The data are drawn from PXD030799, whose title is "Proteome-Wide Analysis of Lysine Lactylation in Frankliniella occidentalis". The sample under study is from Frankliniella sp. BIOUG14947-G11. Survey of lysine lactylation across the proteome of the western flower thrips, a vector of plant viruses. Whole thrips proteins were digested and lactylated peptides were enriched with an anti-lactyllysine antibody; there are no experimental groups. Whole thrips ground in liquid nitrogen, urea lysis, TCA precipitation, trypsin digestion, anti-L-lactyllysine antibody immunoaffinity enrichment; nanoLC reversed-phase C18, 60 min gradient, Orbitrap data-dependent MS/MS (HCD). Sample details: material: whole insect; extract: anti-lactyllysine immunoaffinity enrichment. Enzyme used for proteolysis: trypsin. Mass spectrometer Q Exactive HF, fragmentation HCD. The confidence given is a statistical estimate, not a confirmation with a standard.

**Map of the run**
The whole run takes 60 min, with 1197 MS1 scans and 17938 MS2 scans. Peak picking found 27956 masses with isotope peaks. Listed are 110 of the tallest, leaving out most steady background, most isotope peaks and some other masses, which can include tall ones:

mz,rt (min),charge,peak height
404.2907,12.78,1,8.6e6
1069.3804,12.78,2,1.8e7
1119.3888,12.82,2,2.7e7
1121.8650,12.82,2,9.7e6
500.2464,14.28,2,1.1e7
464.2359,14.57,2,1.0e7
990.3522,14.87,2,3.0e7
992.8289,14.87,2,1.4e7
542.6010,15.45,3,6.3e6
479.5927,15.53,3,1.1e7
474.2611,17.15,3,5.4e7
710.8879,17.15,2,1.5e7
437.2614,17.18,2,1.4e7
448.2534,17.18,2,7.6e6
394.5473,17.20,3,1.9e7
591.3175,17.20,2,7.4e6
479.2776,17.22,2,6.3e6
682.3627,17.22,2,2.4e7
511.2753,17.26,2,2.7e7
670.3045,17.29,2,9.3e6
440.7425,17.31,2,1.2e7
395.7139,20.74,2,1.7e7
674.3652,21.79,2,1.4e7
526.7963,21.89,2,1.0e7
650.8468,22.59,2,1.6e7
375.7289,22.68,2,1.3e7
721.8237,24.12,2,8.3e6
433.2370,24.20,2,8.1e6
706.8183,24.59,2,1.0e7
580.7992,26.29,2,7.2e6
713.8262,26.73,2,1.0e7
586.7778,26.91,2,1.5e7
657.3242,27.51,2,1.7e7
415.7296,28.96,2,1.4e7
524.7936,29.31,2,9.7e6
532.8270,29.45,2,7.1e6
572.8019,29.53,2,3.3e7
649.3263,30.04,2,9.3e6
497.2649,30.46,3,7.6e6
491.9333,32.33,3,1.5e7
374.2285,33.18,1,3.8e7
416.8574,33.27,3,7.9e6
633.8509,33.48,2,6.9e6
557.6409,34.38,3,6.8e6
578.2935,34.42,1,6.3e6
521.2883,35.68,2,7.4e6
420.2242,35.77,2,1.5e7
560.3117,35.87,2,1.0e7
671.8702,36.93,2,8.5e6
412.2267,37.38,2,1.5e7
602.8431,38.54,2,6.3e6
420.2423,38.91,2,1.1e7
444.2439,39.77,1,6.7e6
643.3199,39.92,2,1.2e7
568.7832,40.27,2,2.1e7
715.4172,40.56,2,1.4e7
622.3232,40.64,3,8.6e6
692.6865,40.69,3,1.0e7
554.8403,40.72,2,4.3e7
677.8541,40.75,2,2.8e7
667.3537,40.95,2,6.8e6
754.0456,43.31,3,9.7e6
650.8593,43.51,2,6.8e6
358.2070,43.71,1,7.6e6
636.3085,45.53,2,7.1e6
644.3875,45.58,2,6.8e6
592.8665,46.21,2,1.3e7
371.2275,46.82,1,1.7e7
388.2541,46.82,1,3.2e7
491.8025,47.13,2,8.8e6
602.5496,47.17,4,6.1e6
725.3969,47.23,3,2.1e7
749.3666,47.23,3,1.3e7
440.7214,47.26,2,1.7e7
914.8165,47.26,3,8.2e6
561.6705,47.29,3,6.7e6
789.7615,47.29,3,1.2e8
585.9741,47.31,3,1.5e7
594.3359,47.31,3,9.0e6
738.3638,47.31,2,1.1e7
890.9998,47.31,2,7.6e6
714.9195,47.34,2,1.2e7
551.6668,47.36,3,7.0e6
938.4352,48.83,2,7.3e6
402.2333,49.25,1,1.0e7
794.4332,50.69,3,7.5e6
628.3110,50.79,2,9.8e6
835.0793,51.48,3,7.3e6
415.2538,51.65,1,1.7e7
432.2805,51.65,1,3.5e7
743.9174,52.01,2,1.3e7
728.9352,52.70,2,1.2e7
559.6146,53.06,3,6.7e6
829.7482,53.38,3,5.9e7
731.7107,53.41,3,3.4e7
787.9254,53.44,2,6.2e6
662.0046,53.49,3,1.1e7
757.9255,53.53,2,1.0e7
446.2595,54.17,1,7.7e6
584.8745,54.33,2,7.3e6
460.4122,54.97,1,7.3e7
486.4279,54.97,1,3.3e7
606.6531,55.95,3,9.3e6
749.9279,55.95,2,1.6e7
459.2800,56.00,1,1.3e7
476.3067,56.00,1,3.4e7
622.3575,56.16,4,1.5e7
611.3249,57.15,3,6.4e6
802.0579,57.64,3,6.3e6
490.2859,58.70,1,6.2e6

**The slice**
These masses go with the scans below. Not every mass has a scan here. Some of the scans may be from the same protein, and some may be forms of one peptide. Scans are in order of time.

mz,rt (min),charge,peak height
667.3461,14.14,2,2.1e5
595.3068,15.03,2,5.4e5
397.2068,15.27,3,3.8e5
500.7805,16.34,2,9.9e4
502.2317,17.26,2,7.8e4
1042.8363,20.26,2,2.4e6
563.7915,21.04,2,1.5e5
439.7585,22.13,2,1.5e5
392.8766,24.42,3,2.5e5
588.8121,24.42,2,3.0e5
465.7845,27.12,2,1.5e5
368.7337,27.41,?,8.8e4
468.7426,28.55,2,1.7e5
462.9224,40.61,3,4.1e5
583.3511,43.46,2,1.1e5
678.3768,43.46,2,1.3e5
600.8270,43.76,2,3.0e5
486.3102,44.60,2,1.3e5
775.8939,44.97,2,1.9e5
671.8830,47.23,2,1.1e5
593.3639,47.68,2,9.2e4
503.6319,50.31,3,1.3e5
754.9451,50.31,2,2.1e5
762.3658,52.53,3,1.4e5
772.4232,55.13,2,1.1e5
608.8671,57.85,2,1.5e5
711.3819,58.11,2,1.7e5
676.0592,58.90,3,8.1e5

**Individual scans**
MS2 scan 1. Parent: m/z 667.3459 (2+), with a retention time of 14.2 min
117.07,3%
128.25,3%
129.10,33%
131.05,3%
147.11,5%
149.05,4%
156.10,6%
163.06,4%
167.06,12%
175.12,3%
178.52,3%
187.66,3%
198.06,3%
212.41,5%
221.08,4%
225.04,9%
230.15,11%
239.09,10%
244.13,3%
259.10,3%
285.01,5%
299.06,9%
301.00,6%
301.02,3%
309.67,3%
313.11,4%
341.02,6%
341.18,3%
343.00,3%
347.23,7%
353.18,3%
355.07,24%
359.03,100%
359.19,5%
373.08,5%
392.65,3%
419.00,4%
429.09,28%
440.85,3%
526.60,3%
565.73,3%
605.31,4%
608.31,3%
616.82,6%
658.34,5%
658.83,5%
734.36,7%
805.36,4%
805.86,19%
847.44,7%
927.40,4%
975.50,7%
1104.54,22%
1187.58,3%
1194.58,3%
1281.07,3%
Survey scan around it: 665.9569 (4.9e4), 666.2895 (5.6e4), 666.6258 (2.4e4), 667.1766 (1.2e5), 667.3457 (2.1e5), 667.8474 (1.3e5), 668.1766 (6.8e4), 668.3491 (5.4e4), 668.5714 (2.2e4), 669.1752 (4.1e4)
What each peak is:
- y1-H2O, 129.10
- y1, 147.11
- b2, 230.15
- b3-H2O, 341.18
- y2, 347.23
- b3, 359.19
- y4, 605.31
- y9-NH3 2+, 608.31
- y9 2+, 616.82
- parent-H2O 2+, 658.34
- parent-NH3 2+, 658.83
- y5, 734.36
- y6, 847.44
- y7, 975.50
- y8, 1104.54
- b9, 1187.58
Assignment: TKEQLEEEK(lac)K (prob. 0.90)

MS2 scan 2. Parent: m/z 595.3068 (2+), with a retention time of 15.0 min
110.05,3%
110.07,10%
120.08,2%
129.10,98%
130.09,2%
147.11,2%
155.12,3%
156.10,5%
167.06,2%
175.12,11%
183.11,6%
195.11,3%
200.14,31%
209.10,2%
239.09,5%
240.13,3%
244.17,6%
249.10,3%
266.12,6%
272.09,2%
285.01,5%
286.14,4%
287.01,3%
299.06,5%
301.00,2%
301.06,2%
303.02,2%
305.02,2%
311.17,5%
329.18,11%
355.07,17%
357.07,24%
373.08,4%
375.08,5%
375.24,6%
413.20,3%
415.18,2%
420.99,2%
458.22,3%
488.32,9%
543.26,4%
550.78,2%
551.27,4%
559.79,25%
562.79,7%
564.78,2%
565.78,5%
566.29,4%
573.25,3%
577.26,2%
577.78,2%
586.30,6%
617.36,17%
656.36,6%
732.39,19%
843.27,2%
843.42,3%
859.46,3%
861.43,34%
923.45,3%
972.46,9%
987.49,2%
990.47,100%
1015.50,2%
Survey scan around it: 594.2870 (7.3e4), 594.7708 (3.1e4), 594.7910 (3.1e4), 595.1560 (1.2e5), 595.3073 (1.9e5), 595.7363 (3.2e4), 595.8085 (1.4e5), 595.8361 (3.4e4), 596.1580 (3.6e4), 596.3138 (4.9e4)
What each peak is:
- y1, 175.12
- b2-NH3, 183.11
- b2, 200.14
- b3-H2O, 311.17
- b3, 329.18
- y2, 375.24
- b4, 458.22
- y3, 488.32
- y8-H2O 2+, 550.78
- y8-NH3 2+, 551.27
- y8 2+, 559.79
- b5, 573.25
- parent-H2O 2+, 586.30
- y4, 617.36
- y5, 732.39
- y6-H2O, 843.42
- y6, 861.43
- y7-H2O, 972.46
- a8, 987.49
- y7, 990.47
- b8, 1015.50
Assignment: AKEEDELK(lac)R (prob. 0.90)

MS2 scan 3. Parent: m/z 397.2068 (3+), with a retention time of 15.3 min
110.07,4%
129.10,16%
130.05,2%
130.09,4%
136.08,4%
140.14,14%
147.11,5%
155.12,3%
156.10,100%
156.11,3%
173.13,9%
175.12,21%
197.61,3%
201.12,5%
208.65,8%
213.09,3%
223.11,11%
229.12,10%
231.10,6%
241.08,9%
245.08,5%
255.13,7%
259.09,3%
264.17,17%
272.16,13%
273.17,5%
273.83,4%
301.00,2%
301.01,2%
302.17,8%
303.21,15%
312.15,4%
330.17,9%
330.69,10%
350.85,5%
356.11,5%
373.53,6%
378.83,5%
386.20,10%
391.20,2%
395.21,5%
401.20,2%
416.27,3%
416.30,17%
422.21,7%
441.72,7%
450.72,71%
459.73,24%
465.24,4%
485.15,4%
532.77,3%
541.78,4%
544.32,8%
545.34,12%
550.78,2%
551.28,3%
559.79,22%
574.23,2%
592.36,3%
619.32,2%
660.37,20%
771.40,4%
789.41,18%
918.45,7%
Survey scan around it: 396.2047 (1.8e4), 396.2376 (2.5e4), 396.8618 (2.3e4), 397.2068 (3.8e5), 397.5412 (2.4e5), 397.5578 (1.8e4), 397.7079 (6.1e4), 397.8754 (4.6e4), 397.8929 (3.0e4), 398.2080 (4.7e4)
What each peak is:
- y1, 175.12
- y3 2+, 208.65
- EE-CO internal, 231.10
- EE-H2O internal, 241.08
- ED internal, 245.08
- b2-NH3, 255.13
- EE internal, 259.09
- y4-H2O 2+, 264.17
- b2, 272.16
- y4 2+, 273.17
- K(lac)E-CO internal, 302.17
- y2, 303.21
- K(lac)E-H2O internal, 312.15
- K(lac)E internal, 330.17
- y5 2+, 330.69
- y8 3+, 373.53
- y6-H2O 2+, 386.20
- parent-H2O 3+, 391.20
- y6 2+, 395.21
- b3, 401.20
- y3, 416.30
- y7-H2O 2+, 450.72
- y7 2+, 459.73
- y4, 545.34
- y8-H2O 2+, 550.78
- y8-H2O 2+ isotope, 551.28
- y8 2+, 559.79
- K(lac)EED internal, 574.23
- y5, 660.37
- y6-H2O, 771.40
- y6, 789.41
- y7, 918.45
Assignment: AK(lac)EEDELKR (prob. 0.90)

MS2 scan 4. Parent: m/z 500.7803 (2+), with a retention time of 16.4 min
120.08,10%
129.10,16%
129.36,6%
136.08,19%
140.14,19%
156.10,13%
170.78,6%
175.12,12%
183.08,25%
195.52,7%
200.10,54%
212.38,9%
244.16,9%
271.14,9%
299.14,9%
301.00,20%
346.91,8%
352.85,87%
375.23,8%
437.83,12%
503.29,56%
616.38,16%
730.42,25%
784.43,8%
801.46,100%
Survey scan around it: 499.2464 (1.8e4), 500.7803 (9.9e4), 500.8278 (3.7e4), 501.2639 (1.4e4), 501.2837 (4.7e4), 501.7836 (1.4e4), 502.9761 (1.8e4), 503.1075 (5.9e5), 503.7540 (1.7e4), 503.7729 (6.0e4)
What each peak is:
- y1, 175.12
- b2-NH3, 183.08
- b2, 200.10
- b3, 271.14
- y2, 375.23
- y4, 503.29
- y5, 616.38
- y6, 730.42
- y7-NH3, 784.43
- y7, 801.46
Assignment: AQANLGAK(lac)R (prob. 0.90)

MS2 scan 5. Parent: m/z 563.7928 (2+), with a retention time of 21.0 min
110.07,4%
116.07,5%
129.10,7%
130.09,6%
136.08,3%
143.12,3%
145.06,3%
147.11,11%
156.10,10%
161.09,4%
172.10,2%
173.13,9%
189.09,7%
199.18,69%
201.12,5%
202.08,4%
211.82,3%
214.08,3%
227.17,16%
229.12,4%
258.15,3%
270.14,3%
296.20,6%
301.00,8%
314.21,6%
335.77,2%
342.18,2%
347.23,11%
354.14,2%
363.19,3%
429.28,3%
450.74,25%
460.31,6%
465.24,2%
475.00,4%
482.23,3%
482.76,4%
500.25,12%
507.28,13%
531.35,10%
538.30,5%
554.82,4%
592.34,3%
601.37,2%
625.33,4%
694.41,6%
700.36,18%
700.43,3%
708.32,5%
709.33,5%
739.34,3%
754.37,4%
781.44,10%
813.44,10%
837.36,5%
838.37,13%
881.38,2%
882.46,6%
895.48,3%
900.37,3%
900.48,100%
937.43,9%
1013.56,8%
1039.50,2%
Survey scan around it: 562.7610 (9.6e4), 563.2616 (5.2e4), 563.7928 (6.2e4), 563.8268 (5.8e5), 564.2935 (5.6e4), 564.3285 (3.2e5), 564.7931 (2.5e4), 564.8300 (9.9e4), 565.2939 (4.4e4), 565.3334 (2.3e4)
What each peak is:
- y1-H2O, 129.10
- y1-NH3, 130.09
- imm. Y, 136.08
- b2, 145.06
- y1, 147.11
- b3-H2O, 214.08
- y2, 347.23
- y3, 460.31
- y8-H2O 2+, 482.76
- y4, 531.35
- y5, 694.41
- y6, 781.44
- y7, 895.48
Assignment: GSSNSYAIK(lac)K (prob. 0.40); alternatively another sequence or form (prob. 0.60)

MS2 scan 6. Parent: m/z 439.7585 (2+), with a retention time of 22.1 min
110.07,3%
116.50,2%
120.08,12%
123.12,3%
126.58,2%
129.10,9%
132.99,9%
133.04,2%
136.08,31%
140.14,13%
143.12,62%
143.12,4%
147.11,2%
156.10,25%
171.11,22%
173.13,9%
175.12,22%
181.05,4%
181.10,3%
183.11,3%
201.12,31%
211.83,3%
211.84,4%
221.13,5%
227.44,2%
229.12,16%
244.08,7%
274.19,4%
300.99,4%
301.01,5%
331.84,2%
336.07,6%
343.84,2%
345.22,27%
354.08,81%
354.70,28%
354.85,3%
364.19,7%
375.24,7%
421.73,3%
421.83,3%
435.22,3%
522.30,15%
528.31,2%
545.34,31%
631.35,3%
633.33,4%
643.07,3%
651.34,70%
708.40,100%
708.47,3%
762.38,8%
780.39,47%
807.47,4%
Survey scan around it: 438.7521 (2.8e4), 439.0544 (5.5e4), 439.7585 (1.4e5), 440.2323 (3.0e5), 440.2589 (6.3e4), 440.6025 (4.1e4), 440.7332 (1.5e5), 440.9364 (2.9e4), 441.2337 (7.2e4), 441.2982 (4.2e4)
What each peak is:
- imm. Y, 136.08
- a2, 143.12
- b2, 171.11
- y1, 175.12
- y2, 274.19
- y3, 345.22
- y5 2+, 354.70
- YK(lac) internal, 364.19
- YK(lac)A internal, 435.22
- y4-NH3, 528.31
- y4, 545.34
- y5, 708.40
- y6, 807.47
Assignment: AVYK(lac)AVR (prob. 0.90)

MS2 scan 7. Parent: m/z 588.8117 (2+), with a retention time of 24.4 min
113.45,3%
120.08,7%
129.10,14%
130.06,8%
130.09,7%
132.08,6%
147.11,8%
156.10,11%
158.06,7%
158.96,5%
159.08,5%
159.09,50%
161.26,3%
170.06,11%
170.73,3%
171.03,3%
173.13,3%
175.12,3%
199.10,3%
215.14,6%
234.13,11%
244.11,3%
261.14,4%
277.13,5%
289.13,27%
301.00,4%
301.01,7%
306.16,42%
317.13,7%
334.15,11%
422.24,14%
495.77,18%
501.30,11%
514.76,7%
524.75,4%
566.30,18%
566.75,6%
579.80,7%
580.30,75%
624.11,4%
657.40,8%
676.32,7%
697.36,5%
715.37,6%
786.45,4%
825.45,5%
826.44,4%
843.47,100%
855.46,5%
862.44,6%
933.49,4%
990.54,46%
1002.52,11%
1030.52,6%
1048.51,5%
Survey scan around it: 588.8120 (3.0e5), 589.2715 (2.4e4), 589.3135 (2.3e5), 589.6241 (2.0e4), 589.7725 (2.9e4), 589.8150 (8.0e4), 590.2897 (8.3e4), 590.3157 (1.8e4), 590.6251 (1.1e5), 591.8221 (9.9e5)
What each peak is:
- imm. F, 120.08
- y1-H2O, 129.10
- y1-NH3, 130.09
- y1, 147.11
- imm. W, 159.09
- a2, 306.16
- b2, 334.15
- y7 2+, 422.24
- y8 2+, 495.77
- y4, 501.30
- parent-H2O 2+, 579.80
- parent-NH3 2+, 580.30
- y5, 657.40
- b5, 676.32
- y6, 786.45
- y7-H2O, 825.45
- y7-NH3, 826.44
- y7, 843.47
- y8, 990.54
- b8, 1030.52
Assignment: WFGERPGK(lac)K (prob. 0.90)

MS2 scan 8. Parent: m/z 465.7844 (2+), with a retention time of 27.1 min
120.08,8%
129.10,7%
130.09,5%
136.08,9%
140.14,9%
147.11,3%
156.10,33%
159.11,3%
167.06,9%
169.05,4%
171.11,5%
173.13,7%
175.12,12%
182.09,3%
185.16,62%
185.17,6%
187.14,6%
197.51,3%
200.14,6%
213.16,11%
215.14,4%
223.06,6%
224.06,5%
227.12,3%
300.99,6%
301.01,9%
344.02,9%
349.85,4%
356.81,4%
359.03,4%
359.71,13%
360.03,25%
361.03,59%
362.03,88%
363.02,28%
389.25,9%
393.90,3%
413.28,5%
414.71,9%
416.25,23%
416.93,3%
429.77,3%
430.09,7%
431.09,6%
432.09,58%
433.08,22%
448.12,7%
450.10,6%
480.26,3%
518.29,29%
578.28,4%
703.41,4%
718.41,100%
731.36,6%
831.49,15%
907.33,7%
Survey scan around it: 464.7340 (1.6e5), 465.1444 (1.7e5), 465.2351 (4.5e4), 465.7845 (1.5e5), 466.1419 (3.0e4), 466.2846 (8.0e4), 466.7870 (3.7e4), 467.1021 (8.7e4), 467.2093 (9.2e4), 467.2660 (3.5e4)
What each peak is:
- y1, 175.12
- a2, 185.16
- b2, 213.16
- y5 2+, 359.71
- y3, 389.25
- b3, 413.28
- y6 2+, 416.25
- y4, 518.29
- y5, 718.41
- y6, 831.49
Assignment: VIK(lac)ETLR (prob. 0.45); alternatively VLK(lac)ETLR (prob. 0.45)

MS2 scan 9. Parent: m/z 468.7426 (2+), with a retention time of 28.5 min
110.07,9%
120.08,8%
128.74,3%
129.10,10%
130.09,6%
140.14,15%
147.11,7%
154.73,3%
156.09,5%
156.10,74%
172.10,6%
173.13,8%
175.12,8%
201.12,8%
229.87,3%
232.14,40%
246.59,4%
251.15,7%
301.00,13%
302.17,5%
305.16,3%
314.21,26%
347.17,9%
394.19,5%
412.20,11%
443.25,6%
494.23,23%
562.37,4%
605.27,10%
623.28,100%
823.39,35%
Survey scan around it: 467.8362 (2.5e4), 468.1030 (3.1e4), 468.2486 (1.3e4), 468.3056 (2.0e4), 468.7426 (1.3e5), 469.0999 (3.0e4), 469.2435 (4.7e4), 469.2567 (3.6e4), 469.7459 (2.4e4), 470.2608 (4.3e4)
What each peak is:
- imm. F, 120.08
- y1, 175.12
- y2, 232.14
- b2, 314.21
- y3, 347.17
- y6 2+, 412.20
- b3, 443.25
- y4, 494.23
- y5-H2O, 605.27
- y5, 623.28
- y6, 823.39
Assignment: LK(lac)EFDGR (prob. 0.90)

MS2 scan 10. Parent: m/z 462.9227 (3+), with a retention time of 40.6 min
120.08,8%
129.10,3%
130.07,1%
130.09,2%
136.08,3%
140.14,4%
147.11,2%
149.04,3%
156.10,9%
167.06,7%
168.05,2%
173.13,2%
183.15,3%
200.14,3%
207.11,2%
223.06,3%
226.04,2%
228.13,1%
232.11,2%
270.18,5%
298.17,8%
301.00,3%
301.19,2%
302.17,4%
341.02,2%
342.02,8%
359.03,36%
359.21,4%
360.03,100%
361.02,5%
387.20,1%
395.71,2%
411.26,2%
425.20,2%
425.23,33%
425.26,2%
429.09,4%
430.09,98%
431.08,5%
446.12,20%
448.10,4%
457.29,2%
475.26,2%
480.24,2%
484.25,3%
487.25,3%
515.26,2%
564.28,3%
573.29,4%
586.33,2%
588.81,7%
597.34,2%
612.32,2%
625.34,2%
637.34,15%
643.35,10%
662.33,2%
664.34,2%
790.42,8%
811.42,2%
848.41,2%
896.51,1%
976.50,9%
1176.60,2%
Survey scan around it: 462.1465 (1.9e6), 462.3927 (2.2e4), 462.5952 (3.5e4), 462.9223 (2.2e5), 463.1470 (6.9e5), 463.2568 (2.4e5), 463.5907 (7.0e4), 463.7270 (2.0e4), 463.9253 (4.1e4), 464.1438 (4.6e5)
What each peak is:
- imm. F, 120.08
- y1-H2O, 129.10
- y1-NH3, 130.09
- y1, 147.11
- a2, 183.15
- y3, 301.19
- y7-NH3 2+, 387.20
- y7 2+, 395.71
- b3, 411.26
- y10 3+, 425.23
- y4, 457.29
- y8-NH3 2+, 480.24
- y5, 586.33
- y9 2+, 588.81
- b4, 597.34
- y6-H2O, 625.34
- y10 2+, 637.34
- y6, 643.35
- y7, 790.42
- y8, 976.50
Assignment: LPK(lac)WFGERPGK (prob. 0.90)

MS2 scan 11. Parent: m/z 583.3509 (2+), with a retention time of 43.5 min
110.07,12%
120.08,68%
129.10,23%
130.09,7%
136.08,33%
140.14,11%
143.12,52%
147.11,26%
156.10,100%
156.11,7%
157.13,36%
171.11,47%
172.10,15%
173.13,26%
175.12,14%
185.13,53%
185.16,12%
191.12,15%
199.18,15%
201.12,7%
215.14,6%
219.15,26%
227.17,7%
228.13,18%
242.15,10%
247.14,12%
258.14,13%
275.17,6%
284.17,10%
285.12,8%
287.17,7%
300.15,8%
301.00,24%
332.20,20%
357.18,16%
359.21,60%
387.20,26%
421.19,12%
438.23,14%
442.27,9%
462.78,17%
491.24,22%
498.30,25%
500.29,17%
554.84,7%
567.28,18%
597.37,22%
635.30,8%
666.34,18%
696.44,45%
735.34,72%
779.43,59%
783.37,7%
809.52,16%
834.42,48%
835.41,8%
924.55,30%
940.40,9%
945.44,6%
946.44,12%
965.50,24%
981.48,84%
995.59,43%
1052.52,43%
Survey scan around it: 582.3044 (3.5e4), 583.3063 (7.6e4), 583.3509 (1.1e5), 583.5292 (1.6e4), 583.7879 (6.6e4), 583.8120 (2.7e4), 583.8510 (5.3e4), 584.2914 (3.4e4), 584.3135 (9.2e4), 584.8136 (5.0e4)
What each peak is:
- imm. H, 110.07
- y1-H2O, 129.10
- y1-NH3, 130.09
- a2, 143.12
- y1, 147.11
- b2, 171.11
- b3, 242.15
- y2, 284.17
- LAD internal, 300.15
- b4, 357.18
- y7 2+, 462.78
- y8 2+, 498.30
- y9 2+, 554.84
- y4, 597.37
- y5, 696.44
- y6, 809.52
- y7, 924.55
- y8, 995.59
Assignment: GLADIVK(lac)LHK (prob. 0.90)

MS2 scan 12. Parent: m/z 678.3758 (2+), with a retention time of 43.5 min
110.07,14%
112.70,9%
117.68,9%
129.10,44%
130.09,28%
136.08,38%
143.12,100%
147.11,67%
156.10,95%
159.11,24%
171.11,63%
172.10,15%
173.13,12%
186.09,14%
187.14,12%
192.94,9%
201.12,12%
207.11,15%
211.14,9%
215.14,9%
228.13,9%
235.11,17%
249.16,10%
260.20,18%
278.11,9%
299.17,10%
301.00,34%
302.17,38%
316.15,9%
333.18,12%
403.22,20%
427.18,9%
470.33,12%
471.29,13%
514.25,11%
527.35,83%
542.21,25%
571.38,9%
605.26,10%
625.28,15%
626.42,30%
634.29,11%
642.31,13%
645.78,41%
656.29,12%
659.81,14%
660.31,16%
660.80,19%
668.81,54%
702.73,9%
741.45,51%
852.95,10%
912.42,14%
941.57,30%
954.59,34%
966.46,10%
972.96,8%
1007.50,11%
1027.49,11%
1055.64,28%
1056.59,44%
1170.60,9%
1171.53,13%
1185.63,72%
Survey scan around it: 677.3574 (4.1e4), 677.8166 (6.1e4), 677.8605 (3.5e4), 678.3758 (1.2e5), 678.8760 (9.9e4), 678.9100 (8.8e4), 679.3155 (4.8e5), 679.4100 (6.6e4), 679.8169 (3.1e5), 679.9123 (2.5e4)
What each peak is:
- y1-H2O, 129.10
- y1-NH3, 130.09
- a2, 143.12
- y1, 147.11
- b2, 171.11
- y2, 260.20
- y4, 470.33
- y8 2+, 471.29
- y5, 527.35
- y6, 626.42
- y7, 741.45
- y8, 941.57
- y9, 1056.59
- y10, 1185.63
Assignment: AVEDK(lac)DVGPLIK (prob. 0.90)

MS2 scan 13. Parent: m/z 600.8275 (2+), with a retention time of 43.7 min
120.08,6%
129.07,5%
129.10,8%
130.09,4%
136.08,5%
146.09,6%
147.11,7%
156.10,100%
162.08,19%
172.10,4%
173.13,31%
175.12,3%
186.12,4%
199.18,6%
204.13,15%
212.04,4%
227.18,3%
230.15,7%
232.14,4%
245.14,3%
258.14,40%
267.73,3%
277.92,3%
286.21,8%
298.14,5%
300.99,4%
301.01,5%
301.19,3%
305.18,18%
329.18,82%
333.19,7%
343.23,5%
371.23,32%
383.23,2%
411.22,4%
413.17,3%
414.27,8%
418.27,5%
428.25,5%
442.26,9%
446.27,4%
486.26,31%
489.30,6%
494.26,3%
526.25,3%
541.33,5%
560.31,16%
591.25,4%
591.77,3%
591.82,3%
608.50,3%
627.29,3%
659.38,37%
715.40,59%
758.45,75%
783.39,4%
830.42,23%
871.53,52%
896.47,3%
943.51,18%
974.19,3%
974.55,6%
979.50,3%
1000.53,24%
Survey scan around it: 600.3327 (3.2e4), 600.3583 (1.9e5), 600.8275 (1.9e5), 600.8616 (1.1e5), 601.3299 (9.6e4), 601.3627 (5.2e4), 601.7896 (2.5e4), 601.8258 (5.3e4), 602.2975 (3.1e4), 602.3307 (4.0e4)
What each peak is:
- y1-H2O, 129.10
- y1-NH3, 130.09
- y1, 147.11
- a1, 173.13
- y2-H2O, 186.12
- y2, 204.13
- a2, 230.15
- b2, 258.14
- PEA internal, 298.14
- y3, 305.18
- a3, 343.23
- b3, 371.23
- PEAL internal, 411.22
- DPEA internal, 413.17
- y4, 418.27
- b4, 486.26
- y5, 489.30
- parent-H2O 2+, 591.82
- y7, 715.40
- b7, 783.39
- y8, 830.42
- b8, 896.47
- y9, 943.51
- y10, 1000.53
Assignment: K(lac)GLDPEALTGK (prob. 0.90)

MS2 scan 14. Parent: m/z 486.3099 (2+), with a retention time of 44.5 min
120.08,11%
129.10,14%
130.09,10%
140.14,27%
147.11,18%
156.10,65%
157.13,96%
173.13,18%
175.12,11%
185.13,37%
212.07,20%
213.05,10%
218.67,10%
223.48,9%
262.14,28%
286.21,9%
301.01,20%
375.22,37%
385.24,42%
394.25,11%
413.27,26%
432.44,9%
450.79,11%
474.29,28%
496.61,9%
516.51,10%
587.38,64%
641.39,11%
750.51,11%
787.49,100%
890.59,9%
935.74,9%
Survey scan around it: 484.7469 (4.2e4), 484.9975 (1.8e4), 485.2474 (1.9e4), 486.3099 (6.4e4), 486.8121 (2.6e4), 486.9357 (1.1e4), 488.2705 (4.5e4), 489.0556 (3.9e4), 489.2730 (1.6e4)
What each peak is:
- y1-H2O, 129.10
- y1-NH3, 130.09
- y1, 147.11
- a2, 157.13
- b2, 185.13
- y2, 262.14
- y3, 375.22
- b3, 385.24
- y6 2+, 394.25
- K(lac)LV internal, 413.27
- y7 2+, 450.79
- y4, 474.29
- y5, 587.38
- y6, 787.49
Assignment: ALK(lac)LVLDK (prob. 0.90)

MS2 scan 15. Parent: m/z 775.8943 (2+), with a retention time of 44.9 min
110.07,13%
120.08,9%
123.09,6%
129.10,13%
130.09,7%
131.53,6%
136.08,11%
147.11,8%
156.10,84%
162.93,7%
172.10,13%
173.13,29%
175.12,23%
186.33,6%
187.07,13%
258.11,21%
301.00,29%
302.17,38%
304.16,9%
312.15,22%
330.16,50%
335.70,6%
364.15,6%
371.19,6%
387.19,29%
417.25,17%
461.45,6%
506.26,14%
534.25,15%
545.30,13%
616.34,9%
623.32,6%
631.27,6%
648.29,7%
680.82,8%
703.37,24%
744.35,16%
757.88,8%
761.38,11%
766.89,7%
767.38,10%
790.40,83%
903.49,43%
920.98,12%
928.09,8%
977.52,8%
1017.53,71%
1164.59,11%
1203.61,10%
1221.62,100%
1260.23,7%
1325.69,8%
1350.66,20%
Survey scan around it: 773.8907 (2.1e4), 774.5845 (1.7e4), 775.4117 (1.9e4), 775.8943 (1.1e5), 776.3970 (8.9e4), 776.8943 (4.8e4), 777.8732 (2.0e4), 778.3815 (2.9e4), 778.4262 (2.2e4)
What each peak is:
- imm. F, 120.08
- a1, 173.13
- y1, 175.12
- EG internal, 187.07
- a2, 302.17
- y2, 304.16
- b2-H2O, 312.15
- b2, 330.16
- QIE internal, 371.19
- b3, 387.19
- y3, 417.25
- a4, 506.26
- b4, 534.25
- y4, 545.30
- y5, 616.34
- b5-NH3, 631.27
- b5, 648.29
- y6, 703.37
- b6-NH3, 744.35
- b6, 761.38
- parent-H2O 2+, 766.89
- parent-NH3 2+, 767.38
- y7, 790.40
- y8, 903.49
- y9, 1017.53
- y10, 1164.59
- y11-H2O, 1203.61
- y11, 1221.62
- y12, 1350.66
Assignment: K(lac)EGFNLSSAQIER (prob. 0.90)

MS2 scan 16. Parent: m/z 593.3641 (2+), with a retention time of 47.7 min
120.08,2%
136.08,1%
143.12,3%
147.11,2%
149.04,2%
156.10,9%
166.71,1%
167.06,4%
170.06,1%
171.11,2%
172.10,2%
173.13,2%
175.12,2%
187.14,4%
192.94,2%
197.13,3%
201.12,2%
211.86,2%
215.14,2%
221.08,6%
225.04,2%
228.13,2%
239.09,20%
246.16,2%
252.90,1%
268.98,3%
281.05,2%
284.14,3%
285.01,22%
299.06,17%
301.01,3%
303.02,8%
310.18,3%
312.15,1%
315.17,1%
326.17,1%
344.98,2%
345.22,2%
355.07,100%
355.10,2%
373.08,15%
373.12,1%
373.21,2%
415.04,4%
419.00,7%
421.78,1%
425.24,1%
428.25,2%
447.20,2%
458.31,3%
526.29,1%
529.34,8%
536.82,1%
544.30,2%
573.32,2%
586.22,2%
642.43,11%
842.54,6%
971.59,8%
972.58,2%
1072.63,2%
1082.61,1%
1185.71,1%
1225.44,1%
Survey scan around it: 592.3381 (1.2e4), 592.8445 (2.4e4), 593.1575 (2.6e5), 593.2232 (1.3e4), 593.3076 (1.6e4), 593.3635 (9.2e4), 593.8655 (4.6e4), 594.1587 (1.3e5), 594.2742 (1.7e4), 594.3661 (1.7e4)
What each peak is:
- y1, 175.12
- a2, 187.14
- b2-H2O, 197.13
- b2, 215.14
- y2, 246.16
- b3-H2O, 326.17
- y3, 345.22
- y7 2+, 421.78
- y4, 458.31
- b4-H2O, 526.29
- y5, 529.34
- y9 2+, 536.82
- b4, 544.30
- y6, 642.43
- y7, 842.54
- y8, 971.59
- y9, 1072.63
Assignment: LTEK(lac)LALVAR (prob. 0.90)

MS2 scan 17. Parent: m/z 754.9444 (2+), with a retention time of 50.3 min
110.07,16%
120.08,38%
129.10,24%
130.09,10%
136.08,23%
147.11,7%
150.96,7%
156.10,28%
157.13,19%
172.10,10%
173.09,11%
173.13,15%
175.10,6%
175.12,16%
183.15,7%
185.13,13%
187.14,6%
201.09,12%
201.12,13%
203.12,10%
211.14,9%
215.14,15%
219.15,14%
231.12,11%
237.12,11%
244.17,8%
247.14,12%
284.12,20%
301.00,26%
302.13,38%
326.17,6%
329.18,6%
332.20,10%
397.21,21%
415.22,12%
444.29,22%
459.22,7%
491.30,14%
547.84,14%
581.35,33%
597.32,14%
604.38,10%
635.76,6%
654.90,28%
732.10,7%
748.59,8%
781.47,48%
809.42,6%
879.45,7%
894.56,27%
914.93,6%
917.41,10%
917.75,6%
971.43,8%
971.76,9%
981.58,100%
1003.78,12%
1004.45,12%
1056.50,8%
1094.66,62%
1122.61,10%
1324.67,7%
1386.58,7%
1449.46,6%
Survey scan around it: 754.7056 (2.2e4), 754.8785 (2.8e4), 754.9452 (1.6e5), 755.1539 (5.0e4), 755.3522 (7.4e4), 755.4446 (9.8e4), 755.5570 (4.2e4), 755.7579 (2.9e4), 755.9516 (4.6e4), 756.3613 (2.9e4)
What each peak is:
- imm. H, 110.07
- a2, 173.09
- LS-CO internal, 173.13
- y1, 175.12
- TL-CO internal, 187.14
- b2, 201.09
- LS internal, 201.12
- TL internal, 215.14
- b3-H2O, 284.12
- b3, 302.13
- b4-H2O, 397.21
- b4, 415.22
- y4, 444.29
- y8 2+, 491.30
- y9 2+, 547.84
- y5, 581.35
- b6-H2O, 597.32
- y10 2+, 604.38
- y11 2+, 654.90
- y6, 781.47
- y7, 894.56
- y8, 981.58
- y9, 1094.66
- b10, 1122.61
Assignment: AETLLSIK(lac)HGLVR (prob. 0.90)

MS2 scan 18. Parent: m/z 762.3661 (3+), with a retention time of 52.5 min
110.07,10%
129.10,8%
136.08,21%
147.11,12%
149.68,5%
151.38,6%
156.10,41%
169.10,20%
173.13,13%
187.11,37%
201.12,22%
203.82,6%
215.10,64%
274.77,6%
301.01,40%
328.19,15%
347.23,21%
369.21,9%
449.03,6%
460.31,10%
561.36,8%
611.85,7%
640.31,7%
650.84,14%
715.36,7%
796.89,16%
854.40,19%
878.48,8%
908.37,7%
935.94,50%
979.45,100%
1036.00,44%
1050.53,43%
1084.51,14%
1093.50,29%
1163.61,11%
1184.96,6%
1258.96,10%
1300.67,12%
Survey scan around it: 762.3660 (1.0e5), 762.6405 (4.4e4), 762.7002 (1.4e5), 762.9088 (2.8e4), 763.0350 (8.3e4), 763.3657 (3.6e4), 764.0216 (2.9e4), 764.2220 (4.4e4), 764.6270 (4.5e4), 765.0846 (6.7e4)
What each peak is:
- imm. H, 110.07
- y1-H2O, 129.10
- imm. Y, 136.08
- y1, 147.11
- LS-CO internal, 173.13
- a2, 187.11
- LS internal, 201.12
- b2, 215.10
- b3, 328.19
- y2, 347.23
- y3, 460.31
- y4, 561.36
- y11 2+, 650.84
- y12 2+, 715.36
- y13 2+, 796.89
- y14 2+, 854.40
- y7, 878.48
- y15 2+, 935.94
- y16 2+, 979.45
- y17 2+, 1036.00
- y9, 1050.53
- y18-H2O 2+, 1084.51
- y18 2+, 1093.50
- y10, 1163.61
- y11, 1300.67
Assignment: VDLSYDYEHLGDDTTTLK(lac)K (prob. 0.90)

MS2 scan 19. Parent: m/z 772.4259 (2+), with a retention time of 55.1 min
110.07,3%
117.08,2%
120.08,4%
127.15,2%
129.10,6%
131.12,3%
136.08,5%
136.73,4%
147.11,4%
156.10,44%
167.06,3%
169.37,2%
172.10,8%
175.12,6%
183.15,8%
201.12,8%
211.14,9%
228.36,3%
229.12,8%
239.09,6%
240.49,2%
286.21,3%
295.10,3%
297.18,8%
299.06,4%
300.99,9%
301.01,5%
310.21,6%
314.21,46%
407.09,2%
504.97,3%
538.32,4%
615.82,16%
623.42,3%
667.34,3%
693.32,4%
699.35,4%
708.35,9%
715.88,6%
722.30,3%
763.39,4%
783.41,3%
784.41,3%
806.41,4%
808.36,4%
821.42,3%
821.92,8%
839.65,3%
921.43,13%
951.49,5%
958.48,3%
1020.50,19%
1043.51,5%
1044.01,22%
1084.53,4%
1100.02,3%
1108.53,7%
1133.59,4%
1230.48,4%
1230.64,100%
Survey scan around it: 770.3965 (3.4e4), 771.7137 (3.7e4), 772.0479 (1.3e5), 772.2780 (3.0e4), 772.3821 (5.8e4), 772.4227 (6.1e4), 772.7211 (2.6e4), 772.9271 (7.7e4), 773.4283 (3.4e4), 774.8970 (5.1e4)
What each peak is:
- y1-H2O, 129.10
- y1, 147.11
- PL-CO internal, 183.15
- LD-CO internal, 201.12
- PL internal, 211.14
- LD internal, 229.12
- a2, 286.21
- b2-NH3, 297.18
- PLV internal, 310.21
- b2, 314.21
- PLVLD internal, 538.32
- y11 2+, 615.82
- b5, 623.42
- y6, 693.32
- y12 2+, 715.88
- y7, 808.36
- y8, 921.43
- y9, 1020.50
- y10, 1133.59
- y11, 1230.64
Assignment: IK(lac)PLVLDNMSVDK (prob. 0.90)

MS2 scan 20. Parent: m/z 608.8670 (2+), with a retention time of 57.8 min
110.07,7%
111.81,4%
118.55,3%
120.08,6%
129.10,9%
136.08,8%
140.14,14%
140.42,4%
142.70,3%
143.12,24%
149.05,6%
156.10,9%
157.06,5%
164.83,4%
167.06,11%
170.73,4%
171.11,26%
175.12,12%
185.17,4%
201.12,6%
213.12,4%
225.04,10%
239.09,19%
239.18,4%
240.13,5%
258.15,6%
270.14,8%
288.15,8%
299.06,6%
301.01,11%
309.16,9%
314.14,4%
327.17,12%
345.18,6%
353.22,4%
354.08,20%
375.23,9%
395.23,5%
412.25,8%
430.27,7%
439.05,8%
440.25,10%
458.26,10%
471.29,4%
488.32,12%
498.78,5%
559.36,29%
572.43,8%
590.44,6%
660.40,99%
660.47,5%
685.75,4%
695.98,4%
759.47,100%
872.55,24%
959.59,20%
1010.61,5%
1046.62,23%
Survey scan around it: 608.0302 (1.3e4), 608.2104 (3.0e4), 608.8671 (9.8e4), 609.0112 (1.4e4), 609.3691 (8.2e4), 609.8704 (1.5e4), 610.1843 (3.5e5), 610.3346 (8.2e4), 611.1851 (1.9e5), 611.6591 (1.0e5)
What each peak is:
- a2, 143.12
- b2, 171.11
- y1, 175.12
- LS internal, 201.12
- b3-H2O, 240.13
- b3, 258.15
- LSS-H2O internal, 270.14
- LSS internal, 288.15
- b4-H2O, 327.17
- b4, 345.18
- y2, 375.23
- a5, 430.27
- b5-H2O, 440.25
- b5, 458.26
- y3-NH3, 471.29
- y3, 488.32
- y4, 559.36
- y5, 660.40
- y6, 759.47
- y7, 872.55
- y8, 959.59
- y9, 1046.62
Assignment: GLSSLVTALK(lac)R (prob. 0.90)

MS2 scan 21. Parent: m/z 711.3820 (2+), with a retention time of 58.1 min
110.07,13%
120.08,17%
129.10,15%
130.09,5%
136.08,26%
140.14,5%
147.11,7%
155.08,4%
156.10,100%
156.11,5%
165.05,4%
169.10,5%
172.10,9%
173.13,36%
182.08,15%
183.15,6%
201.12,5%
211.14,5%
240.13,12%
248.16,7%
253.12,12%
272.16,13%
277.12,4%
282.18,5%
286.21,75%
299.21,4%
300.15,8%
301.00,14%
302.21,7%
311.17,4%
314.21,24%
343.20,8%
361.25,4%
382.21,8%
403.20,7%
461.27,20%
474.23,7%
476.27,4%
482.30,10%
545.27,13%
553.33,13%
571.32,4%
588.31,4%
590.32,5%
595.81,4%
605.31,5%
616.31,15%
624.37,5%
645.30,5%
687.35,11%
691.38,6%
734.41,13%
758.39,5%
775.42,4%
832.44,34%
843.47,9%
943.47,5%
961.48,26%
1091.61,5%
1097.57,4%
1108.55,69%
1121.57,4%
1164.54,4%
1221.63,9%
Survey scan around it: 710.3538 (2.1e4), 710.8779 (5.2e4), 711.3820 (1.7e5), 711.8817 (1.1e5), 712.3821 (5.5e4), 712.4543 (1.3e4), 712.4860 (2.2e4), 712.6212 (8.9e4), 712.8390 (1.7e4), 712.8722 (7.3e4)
What each peak is:
- imm. F, 120.08
- y1-H2O, 129.10
- y1-NH3, 130.09
- y1, 147.11
- a1, 173.13
- y2, 248.16
- FE internal, 277.12
- a2, 286.21
- GLE internal, 300.15
- b2, 314.21
- y3, 361.25
- b3, 461.27
- y4, 476.27
- b4, 590.32
- y5, 605.31
- y7-NH3, 758.39
- y7, 775.42
- y8, 832.44
- y9-H2O, 943.47
- y9, 961.48
- y10, 1108.55
- y11, 1221.63
Assignment: K(lac)LFEGGLEDLTK (prob. 0.90)

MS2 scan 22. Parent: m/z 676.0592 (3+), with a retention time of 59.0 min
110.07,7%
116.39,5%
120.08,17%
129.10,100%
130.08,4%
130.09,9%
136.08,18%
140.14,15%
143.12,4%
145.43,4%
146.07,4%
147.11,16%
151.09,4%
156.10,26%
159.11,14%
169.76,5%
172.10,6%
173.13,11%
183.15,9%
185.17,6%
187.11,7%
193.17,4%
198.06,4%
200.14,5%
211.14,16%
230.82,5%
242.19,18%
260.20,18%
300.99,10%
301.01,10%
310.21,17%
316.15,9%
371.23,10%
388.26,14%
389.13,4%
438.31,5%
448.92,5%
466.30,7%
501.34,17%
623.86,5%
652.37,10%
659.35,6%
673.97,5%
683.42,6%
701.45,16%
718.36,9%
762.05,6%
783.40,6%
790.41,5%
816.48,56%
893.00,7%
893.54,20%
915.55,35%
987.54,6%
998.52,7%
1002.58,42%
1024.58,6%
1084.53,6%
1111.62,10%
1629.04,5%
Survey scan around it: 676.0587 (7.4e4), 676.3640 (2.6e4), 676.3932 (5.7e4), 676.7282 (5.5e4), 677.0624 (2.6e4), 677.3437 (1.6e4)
What each peak is:
- y1-H2O, 129.10
- y1-NH3, 130.09
- y1, 147.11
- b2, 242.19
- y2, 260.20
- PLV internal, 310.21
- y3-NH3, 371.23
- y3, 388.26
- KPLV internal, 438.31
- y4, 501.34
- PLVLDN internal, 652.37
- y5, 701.45
- y6, 816.48
- y15 2+, 893.00
- b8, 893.54
- y7, 915.55
- y8, 1002.58
- b9, 1024.58
- b10, 1111.62
Assignment: IKPLVLDNMSVDK(lac)LQLK (prob. 0.90)

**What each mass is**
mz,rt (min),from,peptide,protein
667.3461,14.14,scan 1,TKEQLEEEK(lac)K,Troponin T isoform X2 (A0A9C6UA30)
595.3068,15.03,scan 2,AKEEDELK(lac)R,Troponin T isoform X2 (A0A9C6UA30)
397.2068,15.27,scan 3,AK(lac)EEDELKR,Troponin T isoform X2 (A0A9C6UA30)
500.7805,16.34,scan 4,AQANLGAK(lac)R,Protein krasavietz (A0A6J1SLX7)
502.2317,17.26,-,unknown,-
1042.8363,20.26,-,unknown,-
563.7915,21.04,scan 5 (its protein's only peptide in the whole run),GSSNSYAIK(lac)K (only a guess),"40S ribosomal protein S5 (A0A6J1SV07), if the peptide is right (rests on one peptide)"
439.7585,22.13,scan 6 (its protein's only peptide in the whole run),AVYK(lac)AVR,Uncharacterized protein LOC113206747 (A0A9C6X0W7) (rests on one peptide)
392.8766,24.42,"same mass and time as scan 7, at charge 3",WFGERPGK(lac)K,Troponin T isoform X2 (A0A9C6UA30)
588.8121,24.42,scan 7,WFGERPGK(lac)K,Troponin T isoform X2 (A0A9C6UA30)
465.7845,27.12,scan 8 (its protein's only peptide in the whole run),VIK(lac)ETLR (I or L uncertain),Cytochrome P450 4C1-like (A0A6J1SPY7) (rests on one peptide)
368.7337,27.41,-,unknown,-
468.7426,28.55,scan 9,LK(lac)EFDGR,Troponin T isoform X2 (A0A9C6UA30)
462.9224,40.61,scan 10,LPK(lac)WFGERPGK,Troponin T isoform X2 (A0A9C6UA30)
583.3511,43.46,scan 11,GLADIVK(lac)LHK,Protein krasavietz (A0A6J1SLX7)
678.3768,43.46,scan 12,AVEDK(lac)DVGPLIK,"NADH-ubiquinone oxidoreductase 75 kDa subunit, mitochondrial (A0A6J1SP85)"
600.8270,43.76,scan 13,K(lac)GLDPEALTGK,Troponin T isoform X2 (A0A9C6UA30)
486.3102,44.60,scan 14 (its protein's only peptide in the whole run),ALK(lac)LVLDK,Proliferation-associated protein 2G4 (A0A6J1SET5) (rests on one peptide)
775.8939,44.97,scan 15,K(lac)EGFNLSSAQIER,Troponin T isoform X2 (A0A9C6UA30)
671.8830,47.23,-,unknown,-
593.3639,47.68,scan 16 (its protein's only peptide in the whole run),LTEK(lac)LALVAR,Exportin-2 (A0A6J1S8D7) (rests on one peptide)
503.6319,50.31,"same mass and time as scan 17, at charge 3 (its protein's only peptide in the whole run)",AETLLSIK(lac)HGLVR,Programmed cell death protein 4 (A0A6J1S5A2) (rests on one peptide)
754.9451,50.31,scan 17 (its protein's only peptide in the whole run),AETLLSIK(lac)HGLVR,Programmed cell death protein 4 (A0A6J1S5A2) (rests on one peptide)
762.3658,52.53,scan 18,VDLSYDYEHLGDDTTTLK(lac)K,"NADH-ubiquinone oxidoreductase 75 kDa subunit, mitochondrial (A0A6J1SP85)"
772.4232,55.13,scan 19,IK(lac)PLVLDNMSVDK,Troponin T isoform X2 (A0A9C6UA30)
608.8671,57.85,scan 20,GLSSLVTALK(lac)R,Protein krasavietz (A0A6J1SLX7)
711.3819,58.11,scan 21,K(lac)LFEGGLEDLTK,Troponin T isoform X2 (A0A9C6UA30)
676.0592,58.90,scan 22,IKPLVLDNMSVDK(lac)LQLK,Troponin T isoform X2 (A0A9C6UA30)

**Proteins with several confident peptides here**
- Scans 1, 2, 3, 7, 9, 10, 13, 15, 19, 21 and 22: 10 peptides of Troponin T isoform X2 (LOC113203196, A0A9C6UA30, Frankliniella occidentalis). These scans cover residues 75-83, 162-174, 177-186, 193-209, 256-266, 291-302, 313-319 and 324-335 of its 395 residues.
- Scans 4, 11 and 20: 3 peptides of Protein krasavietz (LOC113207816, A0A6J1SLX7, Frankliniella occidentalis). These scans cover residues 200-210 and 239-257 of its 420 residues.
- Scans 12 and 18: 2 peptides of NADH-ubiquinone oxidoreductase 75 kDa subunit, mitochondrial (LOC113209434, A0A6J1SP85, Frankliniella occidentalis). These scans cover residues 166-177 and 442-460 of its 727 residues.